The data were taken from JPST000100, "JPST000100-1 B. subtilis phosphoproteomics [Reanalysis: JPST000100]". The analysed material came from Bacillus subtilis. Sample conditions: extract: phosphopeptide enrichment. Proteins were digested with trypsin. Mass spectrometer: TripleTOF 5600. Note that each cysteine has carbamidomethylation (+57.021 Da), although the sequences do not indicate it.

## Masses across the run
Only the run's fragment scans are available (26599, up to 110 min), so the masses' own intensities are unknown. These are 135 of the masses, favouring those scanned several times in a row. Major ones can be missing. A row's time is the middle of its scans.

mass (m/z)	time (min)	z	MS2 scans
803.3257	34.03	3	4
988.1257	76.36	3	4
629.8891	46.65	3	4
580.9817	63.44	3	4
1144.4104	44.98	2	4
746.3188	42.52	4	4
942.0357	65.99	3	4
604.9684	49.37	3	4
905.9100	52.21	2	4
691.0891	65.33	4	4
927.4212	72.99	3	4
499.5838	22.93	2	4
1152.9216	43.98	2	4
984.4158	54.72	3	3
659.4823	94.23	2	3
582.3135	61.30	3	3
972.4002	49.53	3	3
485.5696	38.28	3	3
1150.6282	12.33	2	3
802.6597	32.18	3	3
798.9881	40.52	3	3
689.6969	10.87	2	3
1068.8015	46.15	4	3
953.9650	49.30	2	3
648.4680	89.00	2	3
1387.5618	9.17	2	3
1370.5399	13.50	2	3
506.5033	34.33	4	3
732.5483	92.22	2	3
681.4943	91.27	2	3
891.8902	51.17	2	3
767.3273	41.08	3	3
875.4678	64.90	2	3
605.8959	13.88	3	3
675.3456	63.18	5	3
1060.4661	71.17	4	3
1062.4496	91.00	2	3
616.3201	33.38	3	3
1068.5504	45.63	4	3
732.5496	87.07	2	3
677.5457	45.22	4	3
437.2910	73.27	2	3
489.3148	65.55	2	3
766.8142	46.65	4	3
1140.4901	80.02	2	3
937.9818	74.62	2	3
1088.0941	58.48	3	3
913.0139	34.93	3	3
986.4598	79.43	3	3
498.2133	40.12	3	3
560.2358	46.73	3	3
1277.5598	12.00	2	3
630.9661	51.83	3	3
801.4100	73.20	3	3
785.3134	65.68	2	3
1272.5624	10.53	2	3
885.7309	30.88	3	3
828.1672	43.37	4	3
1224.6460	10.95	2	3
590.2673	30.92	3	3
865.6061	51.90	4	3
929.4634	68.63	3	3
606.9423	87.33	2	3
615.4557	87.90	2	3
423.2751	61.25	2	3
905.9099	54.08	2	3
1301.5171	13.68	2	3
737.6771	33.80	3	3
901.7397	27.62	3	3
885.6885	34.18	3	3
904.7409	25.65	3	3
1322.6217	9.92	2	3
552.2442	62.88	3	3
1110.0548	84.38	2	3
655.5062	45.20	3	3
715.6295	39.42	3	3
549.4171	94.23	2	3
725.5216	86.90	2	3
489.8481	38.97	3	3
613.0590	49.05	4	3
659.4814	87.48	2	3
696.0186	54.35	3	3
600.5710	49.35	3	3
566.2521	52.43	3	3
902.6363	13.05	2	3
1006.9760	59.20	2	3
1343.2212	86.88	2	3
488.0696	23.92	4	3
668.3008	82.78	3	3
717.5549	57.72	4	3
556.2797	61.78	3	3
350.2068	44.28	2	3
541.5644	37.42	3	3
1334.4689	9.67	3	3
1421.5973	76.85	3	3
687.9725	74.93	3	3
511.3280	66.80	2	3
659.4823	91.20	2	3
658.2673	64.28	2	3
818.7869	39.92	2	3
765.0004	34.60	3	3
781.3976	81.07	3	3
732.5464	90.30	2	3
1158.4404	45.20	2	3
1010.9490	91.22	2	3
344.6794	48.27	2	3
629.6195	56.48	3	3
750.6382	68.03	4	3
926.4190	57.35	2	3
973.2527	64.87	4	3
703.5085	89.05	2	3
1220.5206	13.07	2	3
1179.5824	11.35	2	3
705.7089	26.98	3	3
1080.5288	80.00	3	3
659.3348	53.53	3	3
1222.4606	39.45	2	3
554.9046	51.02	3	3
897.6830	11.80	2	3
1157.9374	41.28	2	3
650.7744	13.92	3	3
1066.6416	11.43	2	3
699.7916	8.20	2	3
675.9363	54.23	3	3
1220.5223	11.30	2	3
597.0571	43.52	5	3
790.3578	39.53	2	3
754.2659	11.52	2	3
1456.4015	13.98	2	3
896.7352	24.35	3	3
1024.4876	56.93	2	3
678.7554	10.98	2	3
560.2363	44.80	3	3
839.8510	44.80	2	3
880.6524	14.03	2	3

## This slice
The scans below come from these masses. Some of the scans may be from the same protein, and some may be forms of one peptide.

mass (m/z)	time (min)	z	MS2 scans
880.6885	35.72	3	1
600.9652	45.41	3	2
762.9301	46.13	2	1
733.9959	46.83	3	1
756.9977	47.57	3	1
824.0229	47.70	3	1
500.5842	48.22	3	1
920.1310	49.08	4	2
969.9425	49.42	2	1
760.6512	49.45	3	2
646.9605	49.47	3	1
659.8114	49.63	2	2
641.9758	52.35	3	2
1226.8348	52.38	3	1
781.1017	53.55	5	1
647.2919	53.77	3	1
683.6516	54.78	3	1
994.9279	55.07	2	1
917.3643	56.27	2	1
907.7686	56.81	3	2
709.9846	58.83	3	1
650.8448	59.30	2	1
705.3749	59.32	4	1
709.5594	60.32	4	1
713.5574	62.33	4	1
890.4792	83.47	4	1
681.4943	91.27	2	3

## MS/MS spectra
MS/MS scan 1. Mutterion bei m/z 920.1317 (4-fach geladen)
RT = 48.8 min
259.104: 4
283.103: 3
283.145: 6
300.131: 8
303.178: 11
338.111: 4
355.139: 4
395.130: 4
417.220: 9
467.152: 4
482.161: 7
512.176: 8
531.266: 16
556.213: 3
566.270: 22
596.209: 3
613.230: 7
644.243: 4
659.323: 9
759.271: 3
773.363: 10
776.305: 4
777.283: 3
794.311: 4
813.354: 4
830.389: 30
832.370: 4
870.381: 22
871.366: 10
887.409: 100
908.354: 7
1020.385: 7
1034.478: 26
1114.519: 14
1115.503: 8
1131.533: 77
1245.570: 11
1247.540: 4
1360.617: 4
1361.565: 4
Proposed sequence: NGGGSGSGGYNEGNSGGGQYFGGGQNDNPFGGNQNNQR
Estimated probability: 0.90
Peaks accounted for: 259.104 is internal GNS; 300.131 is internal GQN; 303.178 is y2; 355.139 is b5-H2O; 417.220 is y3; 531.266 is y4; 556.213 is b8-H2O; 566.270 is y10²⁺; 613.230 is b9-H2O; 659.323 is y5; 773.363 is y6; 776.305 is b10-H2O; 777.283 is b10-NH3; 794.311 is b10; 813.354 is y7-NH3; 830.389 is y7; 870.381 is y8-NH3; 887.409 is y8; 908.354 is b11; 1034.478 is y9; 1114.519 is y10-NH3; 1131.533 is y10; 1245.570 is y11; 1360.617 is y12

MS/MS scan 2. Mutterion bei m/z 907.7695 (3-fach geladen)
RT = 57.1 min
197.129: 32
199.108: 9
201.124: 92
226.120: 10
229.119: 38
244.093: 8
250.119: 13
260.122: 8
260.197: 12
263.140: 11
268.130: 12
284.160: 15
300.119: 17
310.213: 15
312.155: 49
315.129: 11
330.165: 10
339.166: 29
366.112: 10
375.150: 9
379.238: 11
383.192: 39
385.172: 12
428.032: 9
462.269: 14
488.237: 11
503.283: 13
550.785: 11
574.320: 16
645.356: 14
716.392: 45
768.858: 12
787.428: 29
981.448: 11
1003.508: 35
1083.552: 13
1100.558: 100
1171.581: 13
Proposed sequence: DITASPVLS(+79.97)ETAPTSAPSEAAAANEIK
Estimated probability: 0.25
Alternative assignments: DITASPVLSET(+79.97)APTSAPSEAAAANEIK - 0.20; DITASPVLSETAPTS(+79.97)APSEAAAANEIK - 0.20; DITASPVLSETAPT(+79.97)SAPSEAAAANEIK - 0.20; none of these - 0.15
The site of the modification is ambiguous.
Peaks accounted for, assuming the first: 197.129 is internal PV; 199.108 is internal PT; 201.124 is a2; 229.119 is b2; 244.093 is internal NE; 260.122 is internal TAS; 260.197 is y2; 284.160 is internal SPV; 310.213 is internal PVL; 312.155 is b3-H2O; 315.129 is internal ANE; 330.165 is b3; 383.192 is b4-H2O; 385.172 is internal APSE; 488.237 is b5; 503.283 is y4; 550.785 is y11²⁺; 574.320 is y5; 645.356 is y6; 716.392 is y7; 787.428 is y8; 1003.508 is y10; 1100.558 is y11; 1171.581 is y12

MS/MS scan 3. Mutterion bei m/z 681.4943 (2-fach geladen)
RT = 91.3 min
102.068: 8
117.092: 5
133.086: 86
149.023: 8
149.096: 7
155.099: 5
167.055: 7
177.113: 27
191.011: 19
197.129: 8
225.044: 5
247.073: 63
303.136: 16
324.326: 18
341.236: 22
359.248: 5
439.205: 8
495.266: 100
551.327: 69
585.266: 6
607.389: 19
Proposed sequence: no reliable match

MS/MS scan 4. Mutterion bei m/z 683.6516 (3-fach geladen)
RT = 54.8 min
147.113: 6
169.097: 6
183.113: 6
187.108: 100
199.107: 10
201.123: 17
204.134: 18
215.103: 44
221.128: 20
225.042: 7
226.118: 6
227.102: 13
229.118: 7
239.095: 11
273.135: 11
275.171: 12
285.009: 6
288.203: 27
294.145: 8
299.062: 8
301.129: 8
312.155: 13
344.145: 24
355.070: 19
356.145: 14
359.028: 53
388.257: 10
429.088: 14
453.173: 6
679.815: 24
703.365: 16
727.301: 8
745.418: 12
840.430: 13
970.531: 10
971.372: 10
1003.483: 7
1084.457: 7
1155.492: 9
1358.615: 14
Proposed sequence: DVEVTFPEEYHAEDLAGK
Estimated probability: 0.99
Peaks accounted for: 147.113 is y1; 183.113 is internal VT-H2O; 187.108 is a2; 199.107 is internal PE-CO; 201.123 is internal VT; 204.134 is y2; 215.103 is b2; 227.102 is internal PE; 229.118 is internal VE; 273.135 is internal YH-CO; 275.171 is y3; 301.129 is internal YH; 344.145 is b3; 356.145 is internal PEE; 388.257 is y4; 453.173 is internal HAED; 679.815 is y12²⁺; 703.365 is y7; 727.301 is internal PEEYHA; 840.430 is y8; 1003.483 is y9; 1358.615 is y12

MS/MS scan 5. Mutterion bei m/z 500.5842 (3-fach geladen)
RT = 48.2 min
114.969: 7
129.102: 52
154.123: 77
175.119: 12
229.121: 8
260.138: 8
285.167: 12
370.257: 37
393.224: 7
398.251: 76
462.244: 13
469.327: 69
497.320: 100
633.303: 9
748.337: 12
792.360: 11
Proposed sequence: RGAIVIDNTS(+79.97)AFR
Estimated probability: 0.90
Alternative assignments: RGAIVIDNT(+79.97)SAFR - 0.05
The site of the modification is ambiguous.
Peaks accounted for, assuming the first: 175.119 is y1; 285.167 is b3; 370.257 is a4; 393.224 is y3; 398.251 is b4; 462.244 is y4-H3PO4; 469.327 is a5; 497.320 is b5; 792.360 is y7-H3PO4

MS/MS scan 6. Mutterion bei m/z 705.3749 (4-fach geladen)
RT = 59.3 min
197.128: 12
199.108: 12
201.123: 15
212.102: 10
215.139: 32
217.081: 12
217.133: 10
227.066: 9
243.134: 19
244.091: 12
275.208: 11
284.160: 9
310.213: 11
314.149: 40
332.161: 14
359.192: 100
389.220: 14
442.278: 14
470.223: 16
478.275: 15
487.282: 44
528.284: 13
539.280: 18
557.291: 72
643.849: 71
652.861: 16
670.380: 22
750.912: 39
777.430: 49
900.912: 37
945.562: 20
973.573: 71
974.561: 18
Proposed sequence: RITAPHTPVPFSPVLEDQYLPTPDK
Estimated probability: 0.90
Peaks accounted for: 197.128 is internal PV; 199.108 is internal TP; 215.139 is internal IT; 243.134 is internal LE; 244.091 is internal DQ; 284.160 is internal SPV; 310.213 is internal PVL; 314.149 is internal PFS-H2O; 332.161 is internal PFS; 359.192 is y3; 389.220 is b7²⁺; 442.278 is b4; 478.275 is b9-H2O²⁺; 487.282 is b9²⁺; 528.284 is internal PVPFS; 539.280 is y5-H2O; 557.291 is y5; 643.849 is b12-H2O²⁺; 652.861 is b12²⁺; 670.380 is y6; 750.912 is b14²⁺; 777.430 is b7; 945.562 is a9; 973.573 is b9

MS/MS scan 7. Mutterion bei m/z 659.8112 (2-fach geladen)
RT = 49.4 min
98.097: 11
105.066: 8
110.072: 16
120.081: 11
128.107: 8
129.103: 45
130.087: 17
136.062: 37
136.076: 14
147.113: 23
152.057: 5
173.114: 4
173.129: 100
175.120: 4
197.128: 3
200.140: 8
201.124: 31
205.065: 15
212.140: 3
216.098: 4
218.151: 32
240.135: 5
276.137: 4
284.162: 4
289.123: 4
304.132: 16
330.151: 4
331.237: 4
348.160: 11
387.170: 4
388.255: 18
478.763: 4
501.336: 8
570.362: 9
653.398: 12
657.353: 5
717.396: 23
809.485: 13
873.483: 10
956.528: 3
Proposed sequence: SIM(+15.99)GVM(+15.99)S(+79.97)LGIAK
Estimated probability: 0.99
Peaks accounted for: 129.103 is y1-H2O; 130.087 is y1-NH3; 147.113 is y1; 173.129 is a2; 200.140 is y2-H2O; 201.124 is b2; 205.065 is internal M(+15.99)G; 218.151 is y2; 284.162 is b3-CH4SO; 304.132 is internal M(+15.99)GV; 330.151 is b3-H2O; 331.237 is y3; 348.160 is b3; 387.170 is b4-H2O; 388.255 is y4; 501.336 is y5; 570.362 is y6-H3PO4; 717.396 is y7-H3PO4; 873.483 is y9-H3PO4

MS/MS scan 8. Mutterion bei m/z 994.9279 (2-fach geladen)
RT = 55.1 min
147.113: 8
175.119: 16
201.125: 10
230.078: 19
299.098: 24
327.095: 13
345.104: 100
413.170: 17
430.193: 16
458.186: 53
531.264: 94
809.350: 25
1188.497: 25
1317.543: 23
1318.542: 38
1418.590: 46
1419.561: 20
Proposed sequence: N(+0.98)GGDILTESYEYDANGNR
Estimated probability: 0.95
Peaks accounted for: 175.119 is y1; 230.078 is b3; 327.095 is b4-H2O; 345.104 is b4; 430.193 is a5; 458.186 is b5; 531.264 is y5; 809.350 is y7; 1188.497 is y10; 1317.543 is y11; 1418.590 is y12

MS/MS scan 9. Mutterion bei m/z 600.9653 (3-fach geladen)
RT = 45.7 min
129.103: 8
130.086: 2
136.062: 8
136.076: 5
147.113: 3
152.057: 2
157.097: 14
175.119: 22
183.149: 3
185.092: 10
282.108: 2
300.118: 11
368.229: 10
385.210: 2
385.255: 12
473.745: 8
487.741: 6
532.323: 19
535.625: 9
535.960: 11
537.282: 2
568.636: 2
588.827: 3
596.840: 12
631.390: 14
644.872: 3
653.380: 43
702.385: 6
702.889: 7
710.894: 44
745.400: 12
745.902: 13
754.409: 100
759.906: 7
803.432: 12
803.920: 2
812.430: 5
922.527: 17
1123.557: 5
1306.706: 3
Proposed sequence: not identified

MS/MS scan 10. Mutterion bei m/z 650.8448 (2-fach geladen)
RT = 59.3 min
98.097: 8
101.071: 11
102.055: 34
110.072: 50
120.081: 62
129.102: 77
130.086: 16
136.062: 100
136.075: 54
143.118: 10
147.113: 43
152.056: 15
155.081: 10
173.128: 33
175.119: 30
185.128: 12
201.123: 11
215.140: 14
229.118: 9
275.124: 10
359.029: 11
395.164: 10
Proposed sequence: unknown

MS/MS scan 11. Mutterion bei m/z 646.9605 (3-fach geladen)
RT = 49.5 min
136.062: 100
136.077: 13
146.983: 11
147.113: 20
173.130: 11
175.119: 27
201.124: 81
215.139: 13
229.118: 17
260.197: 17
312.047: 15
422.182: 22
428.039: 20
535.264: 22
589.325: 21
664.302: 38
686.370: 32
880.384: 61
Proposed sequence: DIGGQSTTAEVTDEICSR
Estimated probability: 0.90
Peaks accounted for: 175.119 is y1; 201.124 is a2; 229.118 is b2; 422.182 is y3; 535.264 is y4; 664.302 is y5; 880.384 is y7

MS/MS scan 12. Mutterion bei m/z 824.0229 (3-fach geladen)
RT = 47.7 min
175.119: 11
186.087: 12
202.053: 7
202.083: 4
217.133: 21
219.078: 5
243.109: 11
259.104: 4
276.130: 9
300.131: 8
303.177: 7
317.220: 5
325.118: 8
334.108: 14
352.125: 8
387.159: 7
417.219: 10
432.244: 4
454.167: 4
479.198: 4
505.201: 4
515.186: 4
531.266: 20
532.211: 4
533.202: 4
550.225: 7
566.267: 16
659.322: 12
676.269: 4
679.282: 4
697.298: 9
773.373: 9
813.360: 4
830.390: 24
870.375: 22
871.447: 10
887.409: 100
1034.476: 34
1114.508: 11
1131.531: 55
Compared with scan 1, the neutral mass is about 1207.45 Da lighter. The peaks in common include scan 1's y4, y5, y6, y7, y8, y9, y10 and y10²⁺.
Proposed sequence: SGGGQYFGGGQNDNPFGGNQNNQR
Estimated probability: 0.99
Peaks accounted for: 175.119 is y1; 186.087 is internal GQ; 202.083 is b3; 243.109 is internal QN; 259.104 is b4; 300.131 is internal GQN; 303.177 is y2; 387.159 is b5; 417.219 is y3; 531.266 is y4; 532.211 is b6-H2O; 533.202 is b6-NH3; 550.225 is b6; 566.267 is y10²⁺; 659.322 is y5; 679.282 is b7-H2O; 697.298 is b7; 773.373 is y6; 813.360 is y7-NH3; 830.390 is y7; 870.375 is y8-NH3; 887.409 is y8; 1034.476 is y9; 1114.508 is y10-NH3; 1131.531 is y10

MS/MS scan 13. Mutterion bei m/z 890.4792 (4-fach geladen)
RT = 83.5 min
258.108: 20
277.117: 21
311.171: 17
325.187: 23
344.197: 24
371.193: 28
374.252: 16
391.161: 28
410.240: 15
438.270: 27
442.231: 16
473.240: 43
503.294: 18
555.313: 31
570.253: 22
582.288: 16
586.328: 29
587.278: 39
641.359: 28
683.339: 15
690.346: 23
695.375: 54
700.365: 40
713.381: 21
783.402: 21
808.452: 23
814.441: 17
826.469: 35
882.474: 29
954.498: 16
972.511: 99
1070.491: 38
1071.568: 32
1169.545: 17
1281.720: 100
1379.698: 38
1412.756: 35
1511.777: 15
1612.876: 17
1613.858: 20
Proposed sequence: IALQELSAPLIPVFENITVMPLVGTIDT(+79.97)ERAK
Estimated probability: 0.85
Alternative assignments: none of these - 0.15
Peaks accounted for: 258.108 is internal QE; 277.117 is internal FE; 344.197 is internal PVF; 371.193 is internal LQE; 374.252 is y3; 391.161 is y6-H2O²⁺; 442.231 is internal ALQE; 473.240 is internal PVFE; 503.294 is y4; 555.313 is b5; 586.328 is y5-H3PO4; 641.359 is y12-H3PO4²⁺; 690.346 is y12²⁺; 700.365 is internal PVFENI; 808.452 is b8-H2O; 814.441 is y7-H3PO4; 826.469 is b8; 972.511 is y9-H3PO4; 1070.491 is y9; 1071.568 is y10-H3PO4; 1169.545 is y10; 1281.720 is y12-H3PO4; 1379.698 is y12; 1412.756 is y13-H3PO4; 1612.876 is y15-H3PO4

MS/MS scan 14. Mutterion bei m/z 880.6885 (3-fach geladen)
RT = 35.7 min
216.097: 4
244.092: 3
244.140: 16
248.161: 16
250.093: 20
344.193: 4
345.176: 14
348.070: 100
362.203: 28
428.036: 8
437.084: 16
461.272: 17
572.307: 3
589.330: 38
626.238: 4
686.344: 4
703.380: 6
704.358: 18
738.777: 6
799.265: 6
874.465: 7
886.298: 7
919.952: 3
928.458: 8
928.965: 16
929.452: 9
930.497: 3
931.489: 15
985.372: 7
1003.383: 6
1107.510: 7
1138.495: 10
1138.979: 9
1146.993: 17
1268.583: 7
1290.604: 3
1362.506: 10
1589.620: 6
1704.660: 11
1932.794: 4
Proposed sequence: unidentified

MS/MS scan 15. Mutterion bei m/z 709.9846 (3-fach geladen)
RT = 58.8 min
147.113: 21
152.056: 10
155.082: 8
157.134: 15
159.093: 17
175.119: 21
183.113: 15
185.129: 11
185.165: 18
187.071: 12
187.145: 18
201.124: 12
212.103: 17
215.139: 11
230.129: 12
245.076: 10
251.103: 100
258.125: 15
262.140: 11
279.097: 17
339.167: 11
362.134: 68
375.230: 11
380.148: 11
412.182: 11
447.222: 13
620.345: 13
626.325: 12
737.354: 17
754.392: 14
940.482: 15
Proposed sequence: DYTIWAVS(+79.97)GDSVQNHIDK
Estimated probability: 0.80
Alternative assignments: DYTIWAVSGDS(+79.97)VQNHIDK - 0.05; none of these - 0.15
The site of the modification is ambiguous.
Peaks accounted for, assuming the first: 147.113 is y1; 159.093 is immonium W; 187.145 is internal TI-CO; 215.139 is internal TI; 230.129 is internal WA-CO; 251.103 is a2; 258.125 is internal WA; 262.140 is y2; 279.097 is b2; 362.134 is b3-H2O; 375.230 is y3; 380.148 is b3; 626.325 is y5; 737.354 is y6-NH3; 754.392 is y6; 940.482 is y8

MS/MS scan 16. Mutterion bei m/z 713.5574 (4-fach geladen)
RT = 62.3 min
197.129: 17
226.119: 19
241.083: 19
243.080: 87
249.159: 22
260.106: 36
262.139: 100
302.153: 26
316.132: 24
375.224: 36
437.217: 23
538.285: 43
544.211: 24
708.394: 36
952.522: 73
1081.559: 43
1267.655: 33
Proposed sequence: MQEAS(+79.97)NGKDTM(+15.99)TGHWEIMGLYIDK
Estimated probability: 0.35
Alternative assignments: MQEASNGKDT(+79.97)M(+15.99)TGHWEIMGLYIDK - 0.25; MQEASNGKDTM(+15.99)T(+79.97)GHWEIMGLYIDK - 0.25
The site of the modification is ambiguous.
Peaks accounted for, assuming the first: 243.080 is b2-NH3; 260.106 is b2; 262.139 is y2; 302.153 is internal IMG; 316.132 is internal WE; 375.224 is y3; 538.285 is y4; 708.394 is y6; 952.522 is y8; 1081.559 is y9; 1267.655 is y10

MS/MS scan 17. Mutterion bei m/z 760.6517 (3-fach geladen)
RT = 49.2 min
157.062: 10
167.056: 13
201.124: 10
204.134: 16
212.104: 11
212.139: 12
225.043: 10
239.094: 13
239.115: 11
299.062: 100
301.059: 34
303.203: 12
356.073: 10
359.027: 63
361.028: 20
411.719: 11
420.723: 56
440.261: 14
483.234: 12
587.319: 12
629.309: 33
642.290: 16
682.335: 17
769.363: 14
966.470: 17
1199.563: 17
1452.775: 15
Proposed sequence: HTFSGVAS(+79.97)VES(+79.97)SSGEAFHVGK
Estimated probability: 0.15
Alternative assignments: HTFSGVAS(+79.97)VESSS(+79.97)GEAFHVGK - 0.15; HTFSGVAS(+79.97)VESS(+79.97)SGEAFHVGK - 0.15; HTFSGVASVES(+79.97)SS(+79.97)GEAFHVGK - 0.10; none of these - 0.45
The site of the modification is ambiguous.
Peaks accounted for, assuming the first: 204.134 is y2; 239.115 is b2; 303.203 is y3; 440.261 is y4; 587.319 is y5; 629.309 is b6; 682.335 is b7-H2O; 769.363 is b8-H3PO4

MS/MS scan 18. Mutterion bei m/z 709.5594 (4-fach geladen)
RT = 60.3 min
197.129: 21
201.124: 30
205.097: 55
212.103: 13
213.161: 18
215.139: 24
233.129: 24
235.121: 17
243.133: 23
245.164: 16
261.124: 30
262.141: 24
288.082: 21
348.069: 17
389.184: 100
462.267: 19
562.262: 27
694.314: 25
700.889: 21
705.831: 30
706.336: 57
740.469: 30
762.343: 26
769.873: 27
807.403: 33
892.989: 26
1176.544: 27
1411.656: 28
Proposed sequence: GFDDIEWGDDFGAPHETAIAEHYDK
Estimated probability: 0.90
Peaks accounted for: 205.097 is b2; 262.141 is y2; 288.082 is internal GDD; 562.262 is y4; 705.831 is y12²⁺; 762.343 is y6; 769.873 is y14²⁺; 1176.544 is y10

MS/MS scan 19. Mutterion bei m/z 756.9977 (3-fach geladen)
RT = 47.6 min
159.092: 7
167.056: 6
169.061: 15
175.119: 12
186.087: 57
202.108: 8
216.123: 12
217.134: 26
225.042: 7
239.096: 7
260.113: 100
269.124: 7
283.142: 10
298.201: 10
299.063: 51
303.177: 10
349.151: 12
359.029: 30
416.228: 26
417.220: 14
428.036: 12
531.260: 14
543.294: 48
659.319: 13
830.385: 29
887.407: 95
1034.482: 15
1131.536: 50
Relative to scan 12, this peptide measures about 201.08 Da lighter. Recurring here: that scan's y2, y3, y4, y5, y7, y8, y9 and y10. Moved by the same mass: that scan's b5 to 186.087 (b2 here), b6 to 349.151 (b3 here).
Proposed sequence: GQYFGGGQNDNPFGGNQNNQR
Estimated probability: 0.99
Peaks accounted for: 169.061 is b2-NH3; 175.119 is y1; 186.087 is b2; 303.177 is y2; 349.151 is b3; 417.220 is y3; 531.260 is y4; 659.319 is y5; 830.385 is y7; 887.407 is y8; 1034.482 is y9; 1131.536 is y10

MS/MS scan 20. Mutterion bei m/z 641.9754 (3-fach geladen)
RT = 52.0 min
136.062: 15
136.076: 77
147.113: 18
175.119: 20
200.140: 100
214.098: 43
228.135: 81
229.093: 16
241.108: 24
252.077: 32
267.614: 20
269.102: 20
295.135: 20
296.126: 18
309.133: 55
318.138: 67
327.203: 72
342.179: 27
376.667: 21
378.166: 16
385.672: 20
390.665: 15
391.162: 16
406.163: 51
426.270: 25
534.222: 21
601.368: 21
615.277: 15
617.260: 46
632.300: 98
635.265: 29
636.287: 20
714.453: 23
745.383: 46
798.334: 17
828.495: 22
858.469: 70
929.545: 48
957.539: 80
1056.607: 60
Proposed sequence: unassigned

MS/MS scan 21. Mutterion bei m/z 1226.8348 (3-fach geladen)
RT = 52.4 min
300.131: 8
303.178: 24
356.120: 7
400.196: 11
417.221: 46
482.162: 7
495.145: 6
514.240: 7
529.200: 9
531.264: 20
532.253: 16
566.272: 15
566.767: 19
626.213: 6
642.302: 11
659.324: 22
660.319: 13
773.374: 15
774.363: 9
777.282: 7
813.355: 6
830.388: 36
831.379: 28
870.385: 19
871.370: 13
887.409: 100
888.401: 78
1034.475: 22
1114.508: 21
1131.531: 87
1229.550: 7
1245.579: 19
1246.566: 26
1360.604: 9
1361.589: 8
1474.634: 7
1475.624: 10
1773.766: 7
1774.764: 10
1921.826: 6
Proposed sequence: N(+0.98)GGGSGSGGYNEGNSGGGQYFGGGQNDNPFGGNQNNQR
Estimated probability: 0.35
Alternative assignments: NGGGSGSGGYNEGNSGGGQYFGGGQNDNPFGGNQNNQR with an M+1 precursor - 0.25; NGGGSGSGGYNEGNSGGGQYFGGGQN(+0.98)DNPFGGNQNNQR - 0.10; NGGGSGSGGYNEGNSGGGQYFGGGQNDN(+0.98)PFGGNQNNQR - 0.05; none of these - 0.25
Peaks accounted for, assuming the first: 300.131 is internal GQN; 303.178 is y2; 356.120 is b5-H2O; 400.196 is y3-NH3; 417.221 is y3; 514.240 is y4-NH3; 531.264 is y4; 566.272 is y10²⁺; 642.302 is y5-NH3; 659.324 is y5; 773.374 is y6; 777.282 is b10-H2O; 813.355 is y7-NH3; 830.388 is y7; 870.385 is y8-NH3; 887.409 is y8; 1034.475 is y9; 1114.508 is y10-NH3; 1131.531 is y10; 1245.579 is y11; 1360.604 is y12; 1474.634 is y13; 1773.766 is y17; 1774.764 is y17+i

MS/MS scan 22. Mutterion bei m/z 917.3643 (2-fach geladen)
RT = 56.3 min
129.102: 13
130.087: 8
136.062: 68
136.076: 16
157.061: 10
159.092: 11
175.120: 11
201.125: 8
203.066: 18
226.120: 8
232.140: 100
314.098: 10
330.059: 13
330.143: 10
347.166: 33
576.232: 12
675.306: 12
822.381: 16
Proposed sequence: SDESYDWEFVNDN(+0.98)GR
Estimated probability: 0.99
Peaks accounted for: 136.076 is immonium Y; 159.092 is immonium W; 175.120 is y1; 203.066 is b2; 232.140 is y2; 314.098 is b3-H2O; 330.143 is y3-NH3; 347.166 is y3; 576.232 is y5; 675.306 is y6; 822.381 is y7

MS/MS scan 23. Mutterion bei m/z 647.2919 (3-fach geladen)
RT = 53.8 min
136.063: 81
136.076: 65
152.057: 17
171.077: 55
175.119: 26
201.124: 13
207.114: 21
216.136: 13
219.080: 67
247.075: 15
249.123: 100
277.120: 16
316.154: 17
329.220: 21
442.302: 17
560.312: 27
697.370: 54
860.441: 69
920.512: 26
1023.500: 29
Proposed sequence: DMEAGVENAYYHSIANR
Estimated probability: 0.90
Peaks accounted for: 136.076 is immonium Y; 175.119 is y1; 201.124 is internal SI; 219.080 is a2; 247.075 is b2; 560.312 is y5; 697.370 is y6; 860.441 is y7; 1023.500 is y8

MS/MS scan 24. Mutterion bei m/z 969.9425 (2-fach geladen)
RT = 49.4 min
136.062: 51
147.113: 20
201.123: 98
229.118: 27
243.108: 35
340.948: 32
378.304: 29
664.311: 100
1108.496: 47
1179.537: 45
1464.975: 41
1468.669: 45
Proposed sequence: DIGGQSTTAEVTDEICSR
Estimated probability: 0.90
Peaks accounted for: 201.123 is a2; 229.118 is b2; 243.108 is internal GGQ; 664.311 is y5; 1108.496 is y9; 1179.537 is y10; 1468.669 is y13

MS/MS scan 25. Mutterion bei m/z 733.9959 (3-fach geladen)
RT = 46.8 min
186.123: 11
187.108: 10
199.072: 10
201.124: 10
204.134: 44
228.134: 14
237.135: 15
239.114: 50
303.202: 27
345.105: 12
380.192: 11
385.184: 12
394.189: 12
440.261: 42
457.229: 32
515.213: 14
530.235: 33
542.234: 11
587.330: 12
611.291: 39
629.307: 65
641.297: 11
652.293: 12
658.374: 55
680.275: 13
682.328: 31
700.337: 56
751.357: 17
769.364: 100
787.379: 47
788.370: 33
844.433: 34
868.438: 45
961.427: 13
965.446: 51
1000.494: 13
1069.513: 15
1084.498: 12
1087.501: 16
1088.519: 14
Proposed sequence: HTFSGVASVESSS(+79.97)GEAFHVGK
Estimated probability: 0.90
Alternative assignments: HTFSGVASVESS(+79.97)SGEAFHVGK - 0.05
The site of the modification is ambiguous.
Peaks accounted for, assuming the first: 186.123 is y2-H2O; 187.108 is y2-NH3; 204.134 is y2; 228.134 is internal GVA; 237.135 is internal HV; 239.114 is b2; 303.202 is y3; 385.184 is b8-H2O²⁺; 394.189 is b8²⁺; 440.261 is y4; 457.229 is y9-H3PO4²⁺; 530.235 is b5; 587.330 is y5; 611.291 is b6-H2O; 629.307 is b6; 658.374 is y6; 682.328 is b7-H2O; 700.337 is b7; 769.364 is b8-H2O; 787.379 is b8; 844.433 is y8; 868.438 is b9-H2O; 1000.494 is y10-H3PO4; 1084.498 is b11-H2O; 1087.501 is y11-H3PO4

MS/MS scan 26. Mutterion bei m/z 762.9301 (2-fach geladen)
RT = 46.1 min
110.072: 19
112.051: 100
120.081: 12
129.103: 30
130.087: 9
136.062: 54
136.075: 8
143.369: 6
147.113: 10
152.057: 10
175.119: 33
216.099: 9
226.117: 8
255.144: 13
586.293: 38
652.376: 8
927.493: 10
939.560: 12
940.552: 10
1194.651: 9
Proposed sequence: TNRLIIIDEANPR
Estimated probability: 0.90
Peaks accounted for: 175.119 is y1; 216.099 is b2; 255.144 is y2-NH3; 586.293 is y5; 927.493 is y8; 939.560 is b8

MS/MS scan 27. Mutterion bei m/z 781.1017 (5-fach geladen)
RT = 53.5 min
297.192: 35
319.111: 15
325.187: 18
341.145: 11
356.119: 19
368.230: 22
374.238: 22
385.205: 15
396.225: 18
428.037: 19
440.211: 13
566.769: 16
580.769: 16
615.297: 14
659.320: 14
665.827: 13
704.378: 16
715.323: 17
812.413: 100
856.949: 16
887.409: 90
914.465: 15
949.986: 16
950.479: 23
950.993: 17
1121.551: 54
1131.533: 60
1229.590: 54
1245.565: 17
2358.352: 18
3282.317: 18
Proposed sequence: unknown

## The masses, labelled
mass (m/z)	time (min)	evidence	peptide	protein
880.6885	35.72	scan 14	unlabelled	-
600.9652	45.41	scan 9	unlabelled	-
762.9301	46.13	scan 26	TNRLIIIDEANPR	acoB
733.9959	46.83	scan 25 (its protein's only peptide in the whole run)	HTFSGVASVESSS(+79.97)GEAFHVGK (site uncertain)	AHSG of Bos taurus, a contaminant (rests on one peptide)
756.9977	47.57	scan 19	GQYFGGGQNDNPFGGNQNNQR	ssbA
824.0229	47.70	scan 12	SGGGQYFGGGQNDNPFGGNQNNQR	ssbA
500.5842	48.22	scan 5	RGAIVIDNTS(+79.97)AFR (site uncertain)	asd
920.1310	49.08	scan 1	NGGGSGSGGYNEGNSGGGQYFGGGQNDNPFGGNQNNQR	ssbA
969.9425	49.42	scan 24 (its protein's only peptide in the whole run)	DIGGQSTTAEVTDEICSR	ycsA (rests on one peptide)
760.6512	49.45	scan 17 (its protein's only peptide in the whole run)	HTFSGVAS(+79.97)VES(+79.97)SSGEAFHVGK (only a guess)	AHSG of Bos taurus, a contaminant, if the peptide is right (rests on one peptide)
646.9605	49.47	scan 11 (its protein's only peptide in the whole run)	DIGGQSTTAEVTDEICSR	ycsA (rests on one peptide)
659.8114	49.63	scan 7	SIM(+15.99)GVM(+15.99)S(+79.97)LGIAK	ptsH
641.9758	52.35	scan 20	unlabelled	-
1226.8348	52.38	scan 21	N(+0.98)GGGSGSGGYNEGNSGGGQYFGGGQNDNPFGGNQNNQR (only a guess)	ssbA, if the peptide is right
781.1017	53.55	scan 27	unlabelled	-
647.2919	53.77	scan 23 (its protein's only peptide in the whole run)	DMEAGVENAYYHSIANR	murE (rests on one peptide)
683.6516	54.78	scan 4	DVEVTFPEEYHAEDLAGK	tig
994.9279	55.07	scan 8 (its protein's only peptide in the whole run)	N(+0.98)GGDILTESYEYDANGNR	wapA (rests on one peptide)
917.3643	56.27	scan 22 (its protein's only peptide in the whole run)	SDESYDWEFVNDN(+0.98)GR	yorD (rests on one peptide)
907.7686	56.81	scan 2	DITASPVLS(+79.97)ETAPTSAPSEAAAANEIK (site uncertain)	manP
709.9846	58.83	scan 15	DYTIWAVS(+79.97)GDSVQNHIDK (site uncertain)	licB
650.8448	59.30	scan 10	unlabelled	-
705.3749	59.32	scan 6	RITAPHTPVPFSPVLEDQYLPTPDK	acoB
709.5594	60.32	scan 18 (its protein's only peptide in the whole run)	GFDDIEWGDDFGAPHETAIAEHYDK	asnS (rests on one peptide)
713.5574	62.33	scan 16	MQEAS(+79.97)NGKDTM(+15.99)TGHWEIMGLYIDK (site uncertain)	drm
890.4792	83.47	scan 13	IALQELSAPLIPVFENITVMPLVGTIDT(+79.97)ERAK	rsbRA
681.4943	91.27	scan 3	unlabelled	-

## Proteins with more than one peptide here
- Scans 1, 12 and 19: 3 peptides of Single-stranded DNA-binding protein A (ssbA, P37455). These scans cover residues 107-144 of its 172 residues. Scan 21 may belong here too.
- Scans 6 and 26: 2 peptides of Acetoin:2,6-dichlorophenolindophenol oxidoreductase subunit beta (acoB, O34591). These scans cover residues 266-278 and 303-327 of its 342 residues.